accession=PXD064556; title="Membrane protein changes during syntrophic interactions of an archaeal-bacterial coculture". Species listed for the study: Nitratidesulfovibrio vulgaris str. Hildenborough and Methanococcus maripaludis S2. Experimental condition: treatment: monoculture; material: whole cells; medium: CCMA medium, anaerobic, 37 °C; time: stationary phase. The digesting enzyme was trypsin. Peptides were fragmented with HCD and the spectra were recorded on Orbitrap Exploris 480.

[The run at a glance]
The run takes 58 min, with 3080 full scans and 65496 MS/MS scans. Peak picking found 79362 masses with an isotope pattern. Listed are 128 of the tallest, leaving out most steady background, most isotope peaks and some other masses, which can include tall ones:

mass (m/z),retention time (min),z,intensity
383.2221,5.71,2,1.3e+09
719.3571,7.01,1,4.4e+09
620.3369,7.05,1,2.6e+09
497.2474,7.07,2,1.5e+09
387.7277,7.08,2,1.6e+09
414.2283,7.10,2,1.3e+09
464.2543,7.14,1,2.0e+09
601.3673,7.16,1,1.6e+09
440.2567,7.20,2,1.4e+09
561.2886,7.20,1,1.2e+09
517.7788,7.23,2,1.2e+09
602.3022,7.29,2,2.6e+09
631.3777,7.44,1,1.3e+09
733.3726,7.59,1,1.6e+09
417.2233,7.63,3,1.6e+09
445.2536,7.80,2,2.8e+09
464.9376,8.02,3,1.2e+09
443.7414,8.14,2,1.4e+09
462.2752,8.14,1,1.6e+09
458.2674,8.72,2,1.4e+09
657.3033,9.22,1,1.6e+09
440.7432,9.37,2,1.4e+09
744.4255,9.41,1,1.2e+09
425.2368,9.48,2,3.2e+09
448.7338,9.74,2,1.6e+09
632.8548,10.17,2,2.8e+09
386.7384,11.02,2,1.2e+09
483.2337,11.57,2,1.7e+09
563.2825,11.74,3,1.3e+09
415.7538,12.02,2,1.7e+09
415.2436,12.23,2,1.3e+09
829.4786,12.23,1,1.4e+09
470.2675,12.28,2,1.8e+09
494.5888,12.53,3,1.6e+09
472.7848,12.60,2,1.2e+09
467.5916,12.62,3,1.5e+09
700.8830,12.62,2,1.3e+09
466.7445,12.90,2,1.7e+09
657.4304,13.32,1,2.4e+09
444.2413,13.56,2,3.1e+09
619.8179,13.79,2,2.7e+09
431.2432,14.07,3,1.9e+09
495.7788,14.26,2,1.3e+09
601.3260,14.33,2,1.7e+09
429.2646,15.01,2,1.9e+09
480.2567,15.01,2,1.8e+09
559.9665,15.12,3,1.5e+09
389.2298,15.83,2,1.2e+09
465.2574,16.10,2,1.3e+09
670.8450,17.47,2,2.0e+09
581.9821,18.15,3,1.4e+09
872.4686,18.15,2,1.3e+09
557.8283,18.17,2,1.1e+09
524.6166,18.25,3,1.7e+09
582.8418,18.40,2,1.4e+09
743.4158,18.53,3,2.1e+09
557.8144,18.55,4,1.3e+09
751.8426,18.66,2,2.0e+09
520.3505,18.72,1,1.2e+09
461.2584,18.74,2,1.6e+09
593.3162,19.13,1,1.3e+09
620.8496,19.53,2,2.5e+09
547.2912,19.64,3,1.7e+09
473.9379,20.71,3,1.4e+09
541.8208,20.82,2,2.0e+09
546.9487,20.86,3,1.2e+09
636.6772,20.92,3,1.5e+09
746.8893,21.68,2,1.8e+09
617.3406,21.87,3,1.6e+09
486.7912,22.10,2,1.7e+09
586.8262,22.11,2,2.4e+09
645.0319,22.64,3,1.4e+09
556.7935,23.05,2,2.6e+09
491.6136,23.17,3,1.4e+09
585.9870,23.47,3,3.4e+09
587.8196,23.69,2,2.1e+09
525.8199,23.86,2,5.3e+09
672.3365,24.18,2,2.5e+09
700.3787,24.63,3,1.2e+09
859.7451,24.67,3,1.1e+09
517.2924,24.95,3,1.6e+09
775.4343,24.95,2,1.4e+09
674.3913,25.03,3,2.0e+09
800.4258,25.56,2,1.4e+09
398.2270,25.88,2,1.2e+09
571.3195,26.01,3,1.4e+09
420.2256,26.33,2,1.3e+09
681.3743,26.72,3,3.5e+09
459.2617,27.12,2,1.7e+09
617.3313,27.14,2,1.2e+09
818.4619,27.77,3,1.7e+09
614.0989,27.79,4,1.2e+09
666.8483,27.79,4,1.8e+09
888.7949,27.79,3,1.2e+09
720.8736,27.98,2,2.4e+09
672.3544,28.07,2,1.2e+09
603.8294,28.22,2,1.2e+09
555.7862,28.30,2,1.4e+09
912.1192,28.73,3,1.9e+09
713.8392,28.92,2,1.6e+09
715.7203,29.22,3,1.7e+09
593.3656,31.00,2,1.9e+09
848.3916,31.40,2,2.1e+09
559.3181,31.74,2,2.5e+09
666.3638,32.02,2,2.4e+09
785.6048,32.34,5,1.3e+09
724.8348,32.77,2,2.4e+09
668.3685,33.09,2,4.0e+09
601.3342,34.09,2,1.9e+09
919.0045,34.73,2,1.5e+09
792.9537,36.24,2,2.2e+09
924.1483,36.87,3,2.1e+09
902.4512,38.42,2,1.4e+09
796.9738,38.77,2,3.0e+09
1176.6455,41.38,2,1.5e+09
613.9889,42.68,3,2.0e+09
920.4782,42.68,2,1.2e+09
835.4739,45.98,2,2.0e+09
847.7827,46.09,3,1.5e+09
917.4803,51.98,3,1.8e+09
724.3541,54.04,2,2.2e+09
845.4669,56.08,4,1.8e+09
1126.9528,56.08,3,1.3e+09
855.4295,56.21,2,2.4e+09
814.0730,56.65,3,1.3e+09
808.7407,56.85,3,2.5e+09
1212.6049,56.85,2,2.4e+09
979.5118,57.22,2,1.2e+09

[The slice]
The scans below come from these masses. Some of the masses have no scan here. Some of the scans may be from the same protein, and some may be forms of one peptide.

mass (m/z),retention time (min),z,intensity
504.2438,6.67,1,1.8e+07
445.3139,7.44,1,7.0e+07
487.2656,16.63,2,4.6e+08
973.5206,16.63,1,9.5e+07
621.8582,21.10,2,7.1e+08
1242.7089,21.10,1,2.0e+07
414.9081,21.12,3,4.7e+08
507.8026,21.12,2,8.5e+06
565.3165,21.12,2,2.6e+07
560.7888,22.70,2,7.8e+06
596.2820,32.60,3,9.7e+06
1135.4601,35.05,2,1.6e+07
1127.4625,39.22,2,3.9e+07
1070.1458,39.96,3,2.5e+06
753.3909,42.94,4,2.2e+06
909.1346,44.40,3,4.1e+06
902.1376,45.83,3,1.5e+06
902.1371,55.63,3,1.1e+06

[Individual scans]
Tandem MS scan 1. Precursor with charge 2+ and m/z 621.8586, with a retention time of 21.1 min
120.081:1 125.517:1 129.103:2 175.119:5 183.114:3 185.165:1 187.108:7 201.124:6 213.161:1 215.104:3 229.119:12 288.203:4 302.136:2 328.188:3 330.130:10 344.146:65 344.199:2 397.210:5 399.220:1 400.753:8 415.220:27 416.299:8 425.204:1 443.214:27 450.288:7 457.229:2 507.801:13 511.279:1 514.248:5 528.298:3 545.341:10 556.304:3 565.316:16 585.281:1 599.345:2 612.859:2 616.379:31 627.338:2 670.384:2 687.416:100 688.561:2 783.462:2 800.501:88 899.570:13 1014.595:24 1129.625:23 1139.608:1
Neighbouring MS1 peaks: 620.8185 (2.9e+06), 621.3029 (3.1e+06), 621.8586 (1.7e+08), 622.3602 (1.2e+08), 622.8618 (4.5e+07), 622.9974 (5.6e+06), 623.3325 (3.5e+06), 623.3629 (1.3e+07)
Peptide call: IDDVIAAEKLR 0.99
Source protein: Thermosome subunit (groL, A0A2L1CBG1)
Annotated peaks:
175.12 y1
185.17 int(VI-CO)
187.11 int(DV-CO)
201.12 a2
213.16 int(VI)
215.10 int(DV)
229.12 b2
288.20 y2
328.19 int(DVI)
330.13 int(DDV)
344.15 b3
400.75 y7++
415.22 a4
416.30 y3
425.20 b4-H2O
443.21 b4
450.29 y8++
507.80 y9++
545.34 y4
556.30 b5
565.32 y10++
599.35 a6
616.38 y5
627.34 b6
670.38 y6-NH3
687.42 y6
800.50 y7
899.57 y8
1014.60 y9
1129.63 y10

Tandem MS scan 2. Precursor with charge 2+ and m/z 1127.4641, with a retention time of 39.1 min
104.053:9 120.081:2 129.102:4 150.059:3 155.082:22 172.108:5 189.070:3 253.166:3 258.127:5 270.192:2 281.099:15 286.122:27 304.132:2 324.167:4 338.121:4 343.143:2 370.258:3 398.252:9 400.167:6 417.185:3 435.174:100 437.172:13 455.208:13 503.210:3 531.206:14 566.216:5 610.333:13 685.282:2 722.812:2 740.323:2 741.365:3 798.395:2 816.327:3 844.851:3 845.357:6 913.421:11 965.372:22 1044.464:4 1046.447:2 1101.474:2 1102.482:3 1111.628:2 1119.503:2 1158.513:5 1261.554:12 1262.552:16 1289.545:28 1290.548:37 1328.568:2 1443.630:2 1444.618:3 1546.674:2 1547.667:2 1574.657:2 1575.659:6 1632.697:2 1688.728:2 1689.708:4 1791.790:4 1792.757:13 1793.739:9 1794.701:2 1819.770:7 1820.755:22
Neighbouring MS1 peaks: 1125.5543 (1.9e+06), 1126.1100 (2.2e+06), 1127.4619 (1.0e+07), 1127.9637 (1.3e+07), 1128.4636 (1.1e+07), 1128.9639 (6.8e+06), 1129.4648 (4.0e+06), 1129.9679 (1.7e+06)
Peptide call: LRGAPDMGDMGGMPGMGGMPGMM 0.99
Source protein: Thermosome subunit (groL, A0A2L1CBG1)
Annotated peaks:
104.05 imm M
150.06 y1
155.08 int(PG)
189.07 int(MG)
253.17 b2-NH3
270.19 b2
281.10 y2
286.12 int(GMP)
338.12 y3
343.14 int(GGMP)
370.26 a4
398.25 b4
400.17 int(PGMGG)
435.17 y4
531.21 int(PGMGGM)
566.22 y5
610.33 b6
685.28 b14-NH3++
741.37 b7
798.40 b8
844.85 b18++
845.36 b18++ M+1
913.42 b9
965.37 y10
1044.46 b10
1101.47 b11
1102.48 b11 M+1
1158.51 b12
1261.55 a13
1262.55 a13 M+1
1289.55 b13
1290.55 b13 M+1
1443.63 b15
1546.67 a16
1547.67 a16 M+1
1574.66 b16

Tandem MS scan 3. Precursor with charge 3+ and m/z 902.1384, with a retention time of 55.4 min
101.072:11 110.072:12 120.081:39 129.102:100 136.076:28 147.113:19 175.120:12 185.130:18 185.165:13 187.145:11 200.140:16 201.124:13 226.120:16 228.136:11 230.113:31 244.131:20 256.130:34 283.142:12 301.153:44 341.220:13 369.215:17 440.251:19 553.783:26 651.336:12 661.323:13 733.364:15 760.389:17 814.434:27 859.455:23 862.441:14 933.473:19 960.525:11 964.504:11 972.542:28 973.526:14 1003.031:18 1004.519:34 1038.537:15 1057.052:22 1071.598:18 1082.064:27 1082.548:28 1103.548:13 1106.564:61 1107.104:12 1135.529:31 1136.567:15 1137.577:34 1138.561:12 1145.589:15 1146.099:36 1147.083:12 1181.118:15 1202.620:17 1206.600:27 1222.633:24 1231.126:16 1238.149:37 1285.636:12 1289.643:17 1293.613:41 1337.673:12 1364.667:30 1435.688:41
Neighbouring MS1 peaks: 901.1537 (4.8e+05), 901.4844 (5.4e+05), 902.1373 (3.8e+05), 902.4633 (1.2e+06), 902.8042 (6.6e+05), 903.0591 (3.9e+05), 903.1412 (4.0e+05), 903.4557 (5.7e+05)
Peptide call: no reliable match

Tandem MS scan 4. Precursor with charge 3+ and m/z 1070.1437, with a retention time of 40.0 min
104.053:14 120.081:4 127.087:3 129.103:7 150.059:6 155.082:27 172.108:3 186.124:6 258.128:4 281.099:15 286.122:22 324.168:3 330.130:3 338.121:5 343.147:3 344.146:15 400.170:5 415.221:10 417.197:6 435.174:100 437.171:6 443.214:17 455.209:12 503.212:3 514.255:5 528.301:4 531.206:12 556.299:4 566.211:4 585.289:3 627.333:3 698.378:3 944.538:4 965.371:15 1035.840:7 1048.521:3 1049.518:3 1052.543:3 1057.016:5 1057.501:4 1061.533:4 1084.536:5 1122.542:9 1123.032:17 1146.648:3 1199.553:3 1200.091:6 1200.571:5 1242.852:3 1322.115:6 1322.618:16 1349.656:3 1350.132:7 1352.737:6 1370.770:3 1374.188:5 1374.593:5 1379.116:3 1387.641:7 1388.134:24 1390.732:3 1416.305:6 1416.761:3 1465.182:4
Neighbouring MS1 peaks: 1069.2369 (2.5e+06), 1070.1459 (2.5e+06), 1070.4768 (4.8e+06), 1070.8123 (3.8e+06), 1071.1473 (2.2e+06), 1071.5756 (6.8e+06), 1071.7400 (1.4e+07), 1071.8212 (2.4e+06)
Relative to scan 2, the neutral mass is about 954.50 Da heavier. Recurring here: that scan's y1, y2, y3, y4, y5 and y10. Shifted by that mass, divided by the ion's charge: scan 2's b4 to 1352.74 (b13 here), b18++ to 1322.12 (b27++ here).
Peptide call: IDDVIAAEKLRGAPDMGDMGGMPGMGGMPGMM 0.90
Source protein: Thermosome subunit (groL, A0A2L1CBG1)
Annotated peaks:
104.05 imm M
127.09 int(PG-CO)
150.06 y1
155.08 int(PG)
281.10 y2
286.12 int(GMP)
330.13 int(DDV)
338.12 y3
343.15 int(GGMP)
344.15 b3
415.22 a4
435.17 y4
443.21 b4
528.30 a5
531.21 int(PGMGGM)
556.30 b5
566.21 y5
627.33 b6
698.38 b7
965.37 y10
1057.02 b21++
1122.54 b22++
1199.55 b24++
1322.12 b27++
1322.62 b27++ M+1
1352.74 b13
1374.59 y28-H2O++
1379.12 b28-NH3++
1387.64 b28++
1388.13 b28++ M+1

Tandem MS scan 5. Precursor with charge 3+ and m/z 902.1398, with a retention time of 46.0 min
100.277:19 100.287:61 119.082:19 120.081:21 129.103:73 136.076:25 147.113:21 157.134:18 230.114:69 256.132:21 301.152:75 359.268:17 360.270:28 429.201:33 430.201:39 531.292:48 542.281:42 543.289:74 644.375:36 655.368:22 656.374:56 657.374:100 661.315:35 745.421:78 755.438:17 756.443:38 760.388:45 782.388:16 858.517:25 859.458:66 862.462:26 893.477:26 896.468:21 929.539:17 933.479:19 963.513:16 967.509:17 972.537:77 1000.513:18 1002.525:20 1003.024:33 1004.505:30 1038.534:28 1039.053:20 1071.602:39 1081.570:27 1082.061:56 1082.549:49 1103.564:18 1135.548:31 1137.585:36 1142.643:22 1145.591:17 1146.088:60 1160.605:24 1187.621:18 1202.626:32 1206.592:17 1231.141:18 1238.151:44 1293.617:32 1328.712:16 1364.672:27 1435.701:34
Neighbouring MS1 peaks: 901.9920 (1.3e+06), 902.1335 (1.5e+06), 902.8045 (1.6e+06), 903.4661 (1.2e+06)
Peptide call: unknown

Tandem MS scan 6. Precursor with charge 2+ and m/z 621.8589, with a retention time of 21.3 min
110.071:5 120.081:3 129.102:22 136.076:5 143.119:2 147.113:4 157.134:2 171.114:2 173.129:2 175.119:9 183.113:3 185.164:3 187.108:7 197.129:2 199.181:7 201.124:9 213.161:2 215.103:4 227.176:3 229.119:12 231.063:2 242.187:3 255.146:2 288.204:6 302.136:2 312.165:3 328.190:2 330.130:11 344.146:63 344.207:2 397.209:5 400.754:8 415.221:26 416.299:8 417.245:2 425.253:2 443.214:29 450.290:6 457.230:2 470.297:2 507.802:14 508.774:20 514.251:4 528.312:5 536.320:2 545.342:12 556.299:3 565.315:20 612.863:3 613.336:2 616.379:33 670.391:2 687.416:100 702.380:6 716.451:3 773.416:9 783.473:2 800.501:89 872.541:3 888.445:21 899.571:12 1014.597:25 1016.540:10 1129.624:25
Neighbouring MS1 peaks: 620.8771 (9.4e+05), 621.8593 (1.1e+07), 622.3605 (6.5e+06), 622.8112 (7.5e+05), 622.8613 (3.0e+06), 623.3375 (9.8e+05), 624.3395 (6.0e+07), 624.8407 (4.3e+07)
Same precursor as scan 1 and at about the same time. Shared peaks include that scan's y7, y7++, y8, y8++, y9, y9++, y10 and y10++.
Peptide call: IDDVIAAEKLR 0.99
Source protein: Thermosome subunit (groL, A0A2L1CBG1)
Annotated peaks:
175.12 y1
185.16 int(VI-CO)
187.11 int(DV-CO)
201.12 a2
213.16 int(VI)
215.10 int(DV)
229.12 b2
231.06 int(DD)
242.19 int(KL)
288.20 y2
328.19 int(DVI)
330.13 int(DDV)
344.15 b3
400.75 y7++
415.22 a4
416.30 y3
443.21 b4
450.29 y8++
507.80 y9++
528.31 y4-NH3
545.34 y4
556.30 b5
565.32 y10++
616.38 y5
670.39 y6-NH3
687.42 y6
783.47 y7-NH3
800.50 y7
899.57 y8
1014.60 y9
1129.62 y10

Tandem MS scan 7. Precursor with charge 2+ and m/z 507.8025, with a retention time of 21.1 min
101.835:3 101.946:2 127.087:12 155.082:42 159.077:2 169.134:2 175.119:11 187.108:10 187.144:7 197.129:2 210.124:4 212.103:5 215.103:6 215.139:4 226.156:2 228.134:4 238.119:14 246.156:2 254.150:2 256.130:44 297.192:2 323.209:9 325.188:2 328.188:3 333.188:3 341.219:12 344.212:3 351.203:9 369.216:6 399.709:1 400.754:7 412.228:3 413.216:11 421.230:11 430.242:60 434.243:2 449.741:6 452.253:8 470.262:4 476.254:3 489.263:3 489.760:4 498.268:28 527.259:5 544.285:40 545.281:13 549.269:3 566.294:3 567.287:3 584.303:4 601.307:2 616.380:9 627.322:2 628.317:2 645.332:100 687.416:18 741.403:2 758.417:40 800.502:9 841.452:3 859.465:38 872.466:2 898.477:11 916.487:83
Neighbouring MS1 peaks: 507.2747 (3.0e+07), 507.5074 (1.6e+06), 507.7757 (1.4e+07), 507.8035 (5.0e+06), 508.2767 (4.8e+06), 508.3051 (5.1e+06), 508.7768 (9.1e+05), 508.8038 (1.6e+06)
Relative to scan 1, the neutral mass is about 228.11 Da lighter. The two peak together, so the shorter may have broken off the longer in the ion source. The peaks in common include that scan's y1, y5, y6, y7 and y7++. Moved by the same mass: scan 1's b4 to 215.10 (b2 here), b5 to 328.19 (b3 here).
Peptide call: DVIAAEKLR 0.55
Source protein: Thermosome subunit (groL, A0A2L1CBG1), if the peptide is right
Annotated peaks:
175.12 y1
187.11 a2
215.10 b2
328.19 b3
344.21 y6++
400.75 y7++
412.23 b8-NH3++
452.25 b5-H2O
470.26 b5
616.38 y5
687.42 y6
800.50 y7

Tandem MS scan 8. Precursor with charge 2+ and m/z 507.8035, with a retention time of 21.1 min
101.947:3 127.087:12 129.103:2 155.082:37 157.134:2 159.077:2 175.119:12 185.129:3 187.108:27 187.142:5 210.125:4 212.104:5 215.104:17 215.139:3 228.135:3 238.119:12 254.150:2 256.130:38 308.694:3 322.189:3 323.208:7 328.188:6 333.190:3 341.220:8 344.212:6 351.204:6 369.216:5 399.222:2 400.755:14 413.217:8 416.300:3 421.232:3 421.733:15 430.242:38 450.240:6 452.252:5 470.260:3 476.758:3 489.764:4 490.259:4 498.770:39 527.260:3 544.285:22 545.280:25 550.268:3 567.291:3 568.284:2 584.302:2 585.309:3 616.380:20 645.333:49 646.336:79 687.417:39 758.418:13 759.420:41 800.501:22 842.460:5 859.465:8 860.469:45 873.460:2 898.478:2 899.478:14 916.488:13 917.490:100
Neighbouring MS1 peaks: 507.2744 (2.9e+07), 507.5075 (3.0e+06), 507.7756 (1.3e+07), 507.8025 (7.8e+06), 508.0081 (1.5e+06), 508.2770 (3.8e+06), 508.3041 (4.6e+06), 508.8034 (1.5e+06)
Relative to scan 1, this peptide measures about 228.11 Da lighter. The two peak together, so the shorter may have broken off the longer in the ion source. Recurring here: that scan's y1, y3, y5, y6, y7 and y7++. Shifted by that mass: scan 1's b4 to 215.10 (b2 here), b5 to 328.19 (b3 here), b6 to 399.22 (b4 here).
Peptide call: DVIAAEKLR 0.99
Source protein: Thermosome subunit (groL, A0A2L1CBG1)
Annotated peaks:
175.12 y1
187.11 a2
215.10 b2
308.69 y5++
328.19 b3
344.21 y6++
399.22 b4
400.76 y7++
416.30 y3
452.25 b5-H2O
470.26 b5
616.38 y5
687.42 y6
800.50 y7

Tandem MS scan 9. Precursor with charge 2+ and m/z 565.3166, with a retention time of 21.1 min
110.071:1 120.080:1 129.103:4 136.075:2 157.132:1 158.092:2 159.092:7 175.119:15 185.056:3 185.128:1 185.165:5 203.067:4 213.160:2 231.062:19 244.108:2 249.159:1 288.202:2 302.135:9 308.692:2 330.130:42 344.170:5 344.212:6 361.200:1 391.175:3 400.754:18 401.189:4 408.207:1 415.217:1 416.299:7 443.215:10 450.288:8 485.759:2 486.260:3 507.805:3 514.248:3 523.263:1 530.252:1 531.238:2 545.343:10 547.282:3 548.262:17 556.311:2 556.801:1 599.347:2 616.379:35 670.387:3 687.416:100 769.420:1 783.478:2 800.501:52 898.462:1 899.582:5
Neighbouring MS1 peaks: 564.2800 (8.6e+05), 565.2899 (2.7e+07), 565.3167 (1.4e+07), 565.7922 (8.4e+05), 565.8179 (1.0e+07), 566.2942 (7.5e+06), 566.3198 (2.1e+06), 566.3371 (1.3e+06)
Against scan 1, the neutral mass is about 113.08 Da lighter. The two peak together, so the shorter may have broken off the longer in the ion source. Shared peaks include that scan's y3, y4, y5, y6, y7, y7++, y8++ and y9++. Shifted by that mass: scan 1's b3 to 231.06 (b2 here), b4 to 330.13 (b3 here), b5 to 443.22 (b4 here), b6 to 514.25 (b5 here).
Peptide call: DDVIAAEKLR 0.99
Source protein: Thermosome subunit (groL, A0A2L1CBG1)
Annotated peaks:
157.13 int(IA-CO)
158.09 y1-NH3
175.12 y1
185.13 int(IA)
185.17 int(VI-CO)
203.07 a2
213.16 int(VI)
231.06 b2
288.20 y2
302.14 a3
308.69 y5++
330.13 b3
344.21 y6++
400.75 y7++
415.22 a4
416.30 y3
443.22 b4
450.29 y8++
486.26 a5
507.81 y9++
514.25 b5
545.34 y4
556.31 p-H2O++
556.80 p-NH3++
599.35 y5-NH3
616.38 y5
670.39 y6-NH3
687.42 y6
783.48 y7-NH3
800.50 y7

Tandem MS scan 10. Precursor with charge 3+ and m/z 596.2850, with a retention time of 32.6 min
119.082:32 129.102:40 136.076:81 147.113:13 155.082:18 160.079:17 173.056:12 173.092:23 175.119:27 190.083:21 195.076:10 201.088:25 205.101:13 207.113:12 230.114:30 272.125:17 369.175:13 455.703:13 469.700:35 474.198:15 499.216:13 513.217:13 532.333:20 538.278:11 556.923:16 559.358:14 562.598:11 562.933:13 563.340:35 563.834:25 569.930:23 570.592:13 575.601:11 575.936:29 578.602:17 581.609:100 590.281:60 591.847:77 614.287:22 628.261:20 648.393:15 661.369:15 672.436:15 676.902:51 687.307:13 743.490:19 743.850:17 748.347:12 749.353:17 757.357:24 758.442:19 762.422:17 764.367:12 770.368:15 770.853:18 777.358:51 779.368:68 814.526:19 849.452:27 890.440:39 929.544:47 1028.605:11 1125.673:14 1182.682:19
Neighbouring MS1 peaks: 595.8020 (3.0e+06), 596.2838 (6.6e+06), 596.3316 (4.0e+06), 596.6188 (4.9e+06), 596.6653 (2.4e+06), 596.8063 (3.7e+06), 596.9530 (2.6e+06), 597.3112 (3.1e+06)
Peptide call: TQAIQSAAESTEMLLR and a calcium ion in place of two protons (+37.947 Da), position not fixed by the fragments 0.90
Source protein: Thermosome subunit (groL, A0A2L1CBG1)
Annotated peaks:
175.12 y1
230.11 b2
532.33 y4
562.60 y15+++
562.93 y15+++ M+1
590.28 p-H2O+++
661.37 y5
687.31 y12++
743.85 y13++
762.42 y6
770.37 y14-H2O++
770.85 y14-NH3++
779.37 y14++
849.45 y7

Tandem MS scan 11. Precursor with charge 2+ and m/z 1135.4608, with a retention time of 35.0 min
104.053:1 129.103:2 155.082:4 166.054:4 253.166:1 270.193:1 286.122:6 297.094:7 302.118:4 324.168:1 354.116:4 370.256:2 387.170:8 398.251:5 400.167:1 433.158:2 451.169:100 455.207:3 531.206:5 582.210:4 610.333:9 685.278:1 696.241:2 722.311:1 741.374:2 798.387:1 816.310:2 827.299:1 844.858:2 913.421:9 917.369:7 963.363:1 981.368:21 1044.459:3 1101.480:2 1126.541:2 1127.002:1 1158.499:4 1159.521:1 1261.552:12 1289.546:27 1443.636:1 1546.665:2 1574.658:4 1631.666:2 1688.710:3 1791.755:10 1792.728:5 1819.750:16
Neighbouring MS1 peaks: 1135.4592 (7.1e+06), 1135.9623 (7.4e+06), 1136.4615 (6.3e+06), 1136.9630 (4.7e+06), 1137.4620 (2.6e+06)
Compared with scan 2, the neutral mass is about 15.99 Da heavier. The peaks in common include that scan's b9, b10, b11, b12, b13, b15, b16 and b18++. Shifted by that mass: scan 2's y1 to 166.05, y2 to 297.09, y3 to 354.12, y4 to 451.17, y5 to 582.21.
Peptide call: LRGAPDMGDMGGMPGMGGMPGMM[Oxidation] 0.98
Source protein: Thermosome subunit (groL, A0A2L1CBG1)
Annotated peaks:
104.05 imm M
155.08 int(PG)
166.05 y1
253.17 b2-NH3
270.19 b2
286.12 int(GMP)
297.09 y2
354.12 y3
370.26 a4
387.17 y4-CH4SO
398.25 b4
400.17 int(PGMGG)
433.16 y4-H2O
451.17 y4
531.21 int(PGMGGM)
582.21 y5
610.33 b6
722.31 b15++
741.37 b7
798.39 b8
827.30 y8
844.86 b18++
913.42 b9
917.37 y10-CH4SO
981.37 y10
1044.46 b10
1101.48 b11
1158.50 b12
1261.55 a13
1289.55 b13
1443.64 b15
1546.67 a16
1574.66 b16
1631.67 b17
1688.71 b18
1791.76 a19
1819.75 b19

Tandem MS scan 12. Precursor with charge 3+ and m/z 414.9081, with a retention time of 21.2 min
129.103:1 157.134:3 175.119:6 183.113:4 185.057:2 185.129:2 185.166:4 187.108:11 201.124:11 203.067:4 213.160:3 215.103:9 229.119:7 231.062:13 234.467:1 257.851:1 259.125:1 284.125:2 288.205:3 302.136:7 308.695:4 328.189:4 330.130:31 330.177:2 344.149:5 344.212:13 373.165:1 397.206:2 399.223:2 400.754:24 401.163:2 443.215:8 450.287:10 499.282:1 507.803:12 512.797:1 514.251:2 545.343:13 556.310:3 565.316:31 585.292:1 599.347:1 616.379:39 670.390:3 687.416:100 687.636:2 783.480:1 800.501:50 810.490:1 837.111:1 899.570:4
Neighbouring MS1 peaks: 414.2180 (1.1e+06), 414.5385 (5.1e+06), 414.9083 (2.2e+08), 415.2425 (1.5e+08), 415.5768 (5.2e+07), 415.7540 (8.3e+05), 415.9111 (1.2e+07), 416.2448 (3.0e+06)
Same neutral mass as scan 1, at another charge and at about the same time. Recurring here: scan 1's y5, y6, y7, y7++, y8, y8++, y9++ and y10++.
Peptide call: IDDVIAAEKLR 0.99
Source protein: Thermosome subunit (groL, A0A2L1CBG1)
Annotated peaks:
157.13 int(IA-CO)
175.12 y1
185.13 int(IA)
185.17 int(VI-CO)
187.11 int(DV-CO)
201.12 a2
203.07 int(DD-CO)
213.16 int(VI)
215.10 int(DV)
229.12 b2
231.06 int(DD)
288.21 y2
308.70 y5++
328.19 int(DVI)
330.13 int(DDV)
344.15 b3
344.21 y6++
399.22 int(DVIA)
400.75 y7++
443.22 b4
450.29 y8++
507.80 y9++
545.34 y4
556.31 y10-H2O++
565.32 y10++
599.35 y5-NH3
616.38 y5
670.39 y6-NH3
687.42 y6
783.48 y7-NH3
800.50 y7
899.57 y8

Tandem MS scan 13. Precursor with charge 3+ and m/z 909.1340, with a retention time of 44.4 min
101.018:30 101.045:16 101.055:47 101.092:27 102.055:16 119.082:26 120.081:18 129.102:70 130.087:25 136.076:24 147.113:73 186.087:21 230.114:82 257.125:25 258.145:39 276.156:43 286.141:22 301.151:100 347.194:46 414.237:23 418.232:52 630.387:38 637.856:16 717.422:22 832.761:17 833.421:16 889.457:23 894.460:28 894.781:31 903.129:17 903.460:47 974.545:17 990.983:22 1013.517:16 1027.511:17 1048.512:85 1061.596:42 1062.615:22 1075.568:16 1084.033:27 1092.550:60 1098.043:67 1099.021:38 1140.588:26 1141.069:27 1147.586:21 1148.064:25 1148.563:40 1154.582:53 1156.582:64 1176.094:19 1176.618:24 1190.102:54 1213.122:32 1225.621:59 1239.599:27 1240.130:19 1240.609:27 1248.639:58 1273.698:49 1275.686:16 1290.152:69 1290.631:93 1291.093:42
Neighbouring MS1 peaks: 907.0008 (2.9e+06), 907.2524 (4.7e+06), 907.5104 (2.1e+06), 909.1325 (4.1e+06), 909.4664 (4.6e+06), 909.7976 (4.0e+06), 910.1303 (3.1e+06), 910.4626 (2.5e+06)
Compared with scan 10, this peptide measures about 938.55 Da heavier. Recurring here: that scan's b2. Shifted by that mass, divided by the ion's charge: scan 10's y12++ to 1156.58 (y21++ here), y13++ to 1213.12 (y22++ here), y14++ to 1248.64 (y23++ here).
Peptide call: TQAIQSAAESTEMLLRIDDVIAAEK with a sodium ion in place of a proton (+21.982 Da) (unlocalised) 0.90
Source protein: Thermosome subunit (groL, A0A2L1CBG1)
Annotated peaks:
102.06 imm E
129.10 y1-H2O
130.09 y1-NH3
147.11 y1
230.11 b2
258.15 y2-H2O
276.16 y2
301.15 b3
347.19 y3
414.24 b4
418.23 y4
630.39 y6
832.76 y23+++
903.13 p-H2O+++
903.46 p-NH3+++
990.98 b18++
1013.52 y18++
1048.51 b19++
1084.03 y20-NH3++
1092.55 y20++
1098.04 b20++
1147.59 y21-H2O++
1148.06 y21-NH3++
1148.56 y21-NH3++ M+1
1154.58 b21++
1156.58 y21++
1190.10 b22++
1213.12 y22++
1225.62 b23++
1240.13 y23-NH3++
1248.64 y23++
1290.15 b24++

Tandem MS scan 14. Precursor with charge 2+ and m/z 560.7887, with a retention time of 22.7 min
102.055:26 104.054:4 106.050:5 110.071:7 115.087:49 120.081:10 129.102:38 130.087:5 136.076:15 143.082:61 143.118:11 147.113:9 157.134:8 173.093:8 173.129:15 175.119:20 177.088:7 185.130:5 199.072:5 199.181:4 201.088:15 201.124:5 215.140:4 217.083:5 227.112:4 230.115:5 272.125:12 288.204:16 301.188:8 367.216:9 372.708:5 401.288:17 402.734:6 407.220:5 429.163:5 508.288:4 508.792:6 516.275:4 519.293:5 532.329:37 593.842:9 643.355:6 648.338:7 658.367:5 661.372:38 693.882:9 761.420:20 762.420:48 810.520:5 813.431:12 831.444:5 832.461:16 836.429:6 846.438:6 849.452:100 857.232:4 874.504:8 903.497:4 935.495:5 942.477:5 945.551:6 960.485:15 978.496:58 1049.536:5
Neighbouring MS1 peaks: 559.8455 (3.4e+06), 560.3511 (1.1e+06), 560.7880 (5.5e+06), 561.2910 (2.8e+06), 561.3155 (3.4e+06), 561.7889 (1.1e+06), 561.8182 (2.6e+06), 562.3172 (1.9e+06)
Against scan 10, this peptide measures about 666.27 Da lighter. The peaks in common include scan 10's y1, y4, y5, y6 and y7.
Peptide call: AAESTEMLLR 0.99
Source protein: Thermosome subunit (groL, A0A2L1CBG1)
Annotated peaks:
102.06 imm E
104.05 imm M
115.09 a2
143.08 b2
173.09 int(AE-CO)
175.12 y1
199.07 int(ES-H2O)
201.09 int(AE)
217.08 int(ES)
272.13 b3
288.20 y2
372.71 y6-H2O++
401.29 y3
532.33 y4
643.36 y5-H2O
661.37 y5
762.42 y6
831.44 y7-H2O
849.45 y7
960.49 y8-H2O
978.50 y8
1049.54 y9

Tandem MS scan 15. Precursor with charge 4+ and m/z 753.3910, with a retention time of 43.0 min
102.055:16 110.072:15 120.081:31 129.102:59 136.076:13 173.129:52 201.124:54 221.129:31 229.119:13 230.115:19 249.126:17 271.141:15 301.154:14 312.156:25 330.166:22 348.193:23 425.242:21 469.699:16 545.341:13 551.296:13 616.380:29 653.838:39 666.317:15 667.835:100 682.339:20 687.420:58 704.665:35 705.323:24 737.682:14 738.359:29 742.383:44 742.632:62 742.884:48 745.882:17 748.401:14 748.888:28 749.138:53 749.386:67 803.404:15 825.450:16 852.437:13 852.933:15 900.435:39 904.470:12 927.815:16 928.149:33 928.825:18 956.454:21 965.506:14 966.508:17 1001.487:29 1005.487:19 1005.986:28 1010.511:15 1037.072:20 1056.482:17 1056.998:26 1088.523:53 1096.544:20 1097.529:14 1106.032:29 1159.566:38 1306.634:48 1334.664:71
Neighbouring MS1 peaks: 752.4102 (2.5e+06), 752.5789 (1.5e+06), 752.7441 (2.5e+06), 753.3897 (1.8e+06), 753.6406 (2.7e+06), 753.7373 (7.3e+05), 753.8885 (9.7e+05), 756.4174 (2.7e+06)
Peptide call: TQAIQSAAESTEMLLRIDDVIAAEKLR + a potassium ion in place of a proton (+37.956 Da) (site open) 0.40
Source protein: Thermosome subunit (groL, A0A2L1CBG1), if the peptide is right
Annotated peaks:
102.06 imm E
230.12 b2
301.15 b3
545.34 y4
616.38 y5
682.34 b7-H2O
687.42 y6
748.89 p-H2O++++
749.14 p-NH3++++
749.39 p-NH3++++ M+1
927.82 y25+++
928.15 y25+++ M+1
1037.07 y18++
1056.48 b19++
1097.53 b20-NH3++
1106.03 b20++

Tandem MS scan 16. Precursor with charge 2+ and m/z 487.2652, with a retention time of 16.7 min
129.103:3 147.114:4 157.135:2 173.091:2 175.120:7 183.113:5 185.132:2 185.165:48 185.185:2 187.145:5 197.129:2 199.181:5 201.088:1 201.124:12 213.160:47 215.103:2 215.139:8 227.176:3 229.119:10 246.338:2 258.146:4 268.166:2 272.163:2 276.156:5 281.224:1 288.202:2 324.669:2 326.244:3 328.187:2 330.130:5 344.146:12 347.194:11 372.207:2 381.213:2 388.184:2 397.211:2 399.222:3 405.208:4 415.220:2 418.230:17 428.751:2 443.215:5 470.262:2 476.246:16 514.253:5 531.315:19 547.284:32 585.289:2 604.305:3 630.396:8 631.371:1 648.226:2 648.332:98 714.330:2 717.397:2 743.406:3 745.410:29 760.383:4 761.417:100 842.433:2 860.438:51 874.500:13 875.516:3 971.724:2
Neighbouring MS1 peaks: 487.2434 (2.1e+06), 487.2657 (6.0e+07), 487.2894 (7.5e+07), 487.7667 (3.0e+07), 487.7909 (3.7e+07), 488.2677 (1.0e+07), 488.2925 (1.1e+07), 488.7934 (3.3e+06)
Compared with scan 12, this peptide measures about 269.19 Da lighter. Shared peaks include that scan's b2, b3 and b4. Shifted by that mass: scan 12's y4 to 276.16 (y2 here), y5 to 347.19 (y3 here), y6 to 418.23 (y4 here), y7 to 531.32 (y5 here).
Peptide call: IDDVIAAEK 0.99
Source protein: Thermosome subunit (groL, A0A2L1CBG1)
Annotated peaks:
129.10 y1-H2O
147.11 y1
201.12 a2
229.12 b2
258.15 y2-H2O
276.16 y2
328.19 int(DVI)
330.13 int(DDV)
344.15 b3
347.19 y3
399.22 int(DVIA)
415.22 a4
418.23 y4
443.22 b4
531.32 y5
745.41 y7
842.43 y8-H2O
860.44 y8
Probably mixed in: VLITAATER [z=2] - y1 175.12, b2 213.16, b3 326.24, y3 405.21, y4 476.25, y5 547.28, y6 648.33, y7 761.42, y8 874.50

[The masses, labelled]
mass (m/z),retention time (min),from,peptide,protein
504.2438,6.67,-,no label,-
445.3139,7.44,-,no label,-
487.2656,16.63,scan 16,IDDVIAAEK,groL
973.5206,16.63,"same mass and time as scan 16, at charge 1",IDDVIAAEK,groL
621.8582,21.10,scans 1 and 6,IDDVIAAEKLR,groL
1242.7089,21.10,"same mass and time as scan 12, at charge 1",IDDVIAAEKLR,groL
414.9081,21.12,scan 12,IDDVIAAEKLR,groL
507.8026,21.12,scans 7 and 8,DVIAAEKLR,groL
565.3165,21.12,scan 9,DDVIAAEKLR,groL
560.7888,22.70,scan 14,AAESTEMLLR,groL
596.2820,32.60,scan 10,"TQAIQSAAESTEMLLR, carrying a calcium ion in place of two protons (+37.947 Da) at an undetermined site",groL
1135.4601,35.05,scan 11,LRGAPDMGDMGGMPGMGGMPGMM[Oxidation],groL
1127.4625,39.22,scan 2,LRGAPDMGDMGGMPGMGGMPGMM,groL
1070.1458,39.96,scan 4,IDDVIAAEKLRGAPDMGDMGGMPGMGGMPGMM,groL
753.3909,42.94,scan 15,"TQAIQSAAESTEMLLRIDDVIAAEKLR and a potassium ion in place of a proton (+37.956 Da), position not fixed by the fragments (only a guess)","groL, if the peptide is right"
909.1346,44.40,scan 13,TQAIQSAAESTEMLLRIDDVIAAEK with a sodium ion in place of a proton (+21.982 Da); the site is not settled,groL
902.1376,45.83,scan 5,no label,-
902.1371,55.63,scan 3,no label,-

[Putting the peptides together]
- Scans 1, 2, 4, 6, 8, 9, 10, 11, 12, 13, 14 and 16: 9 peptides of Thermosome subunit (groL, A0A2L1CBG1). These scans cover residues 496-543 of its 543 residues. Scans 7 and 15 may belong here too.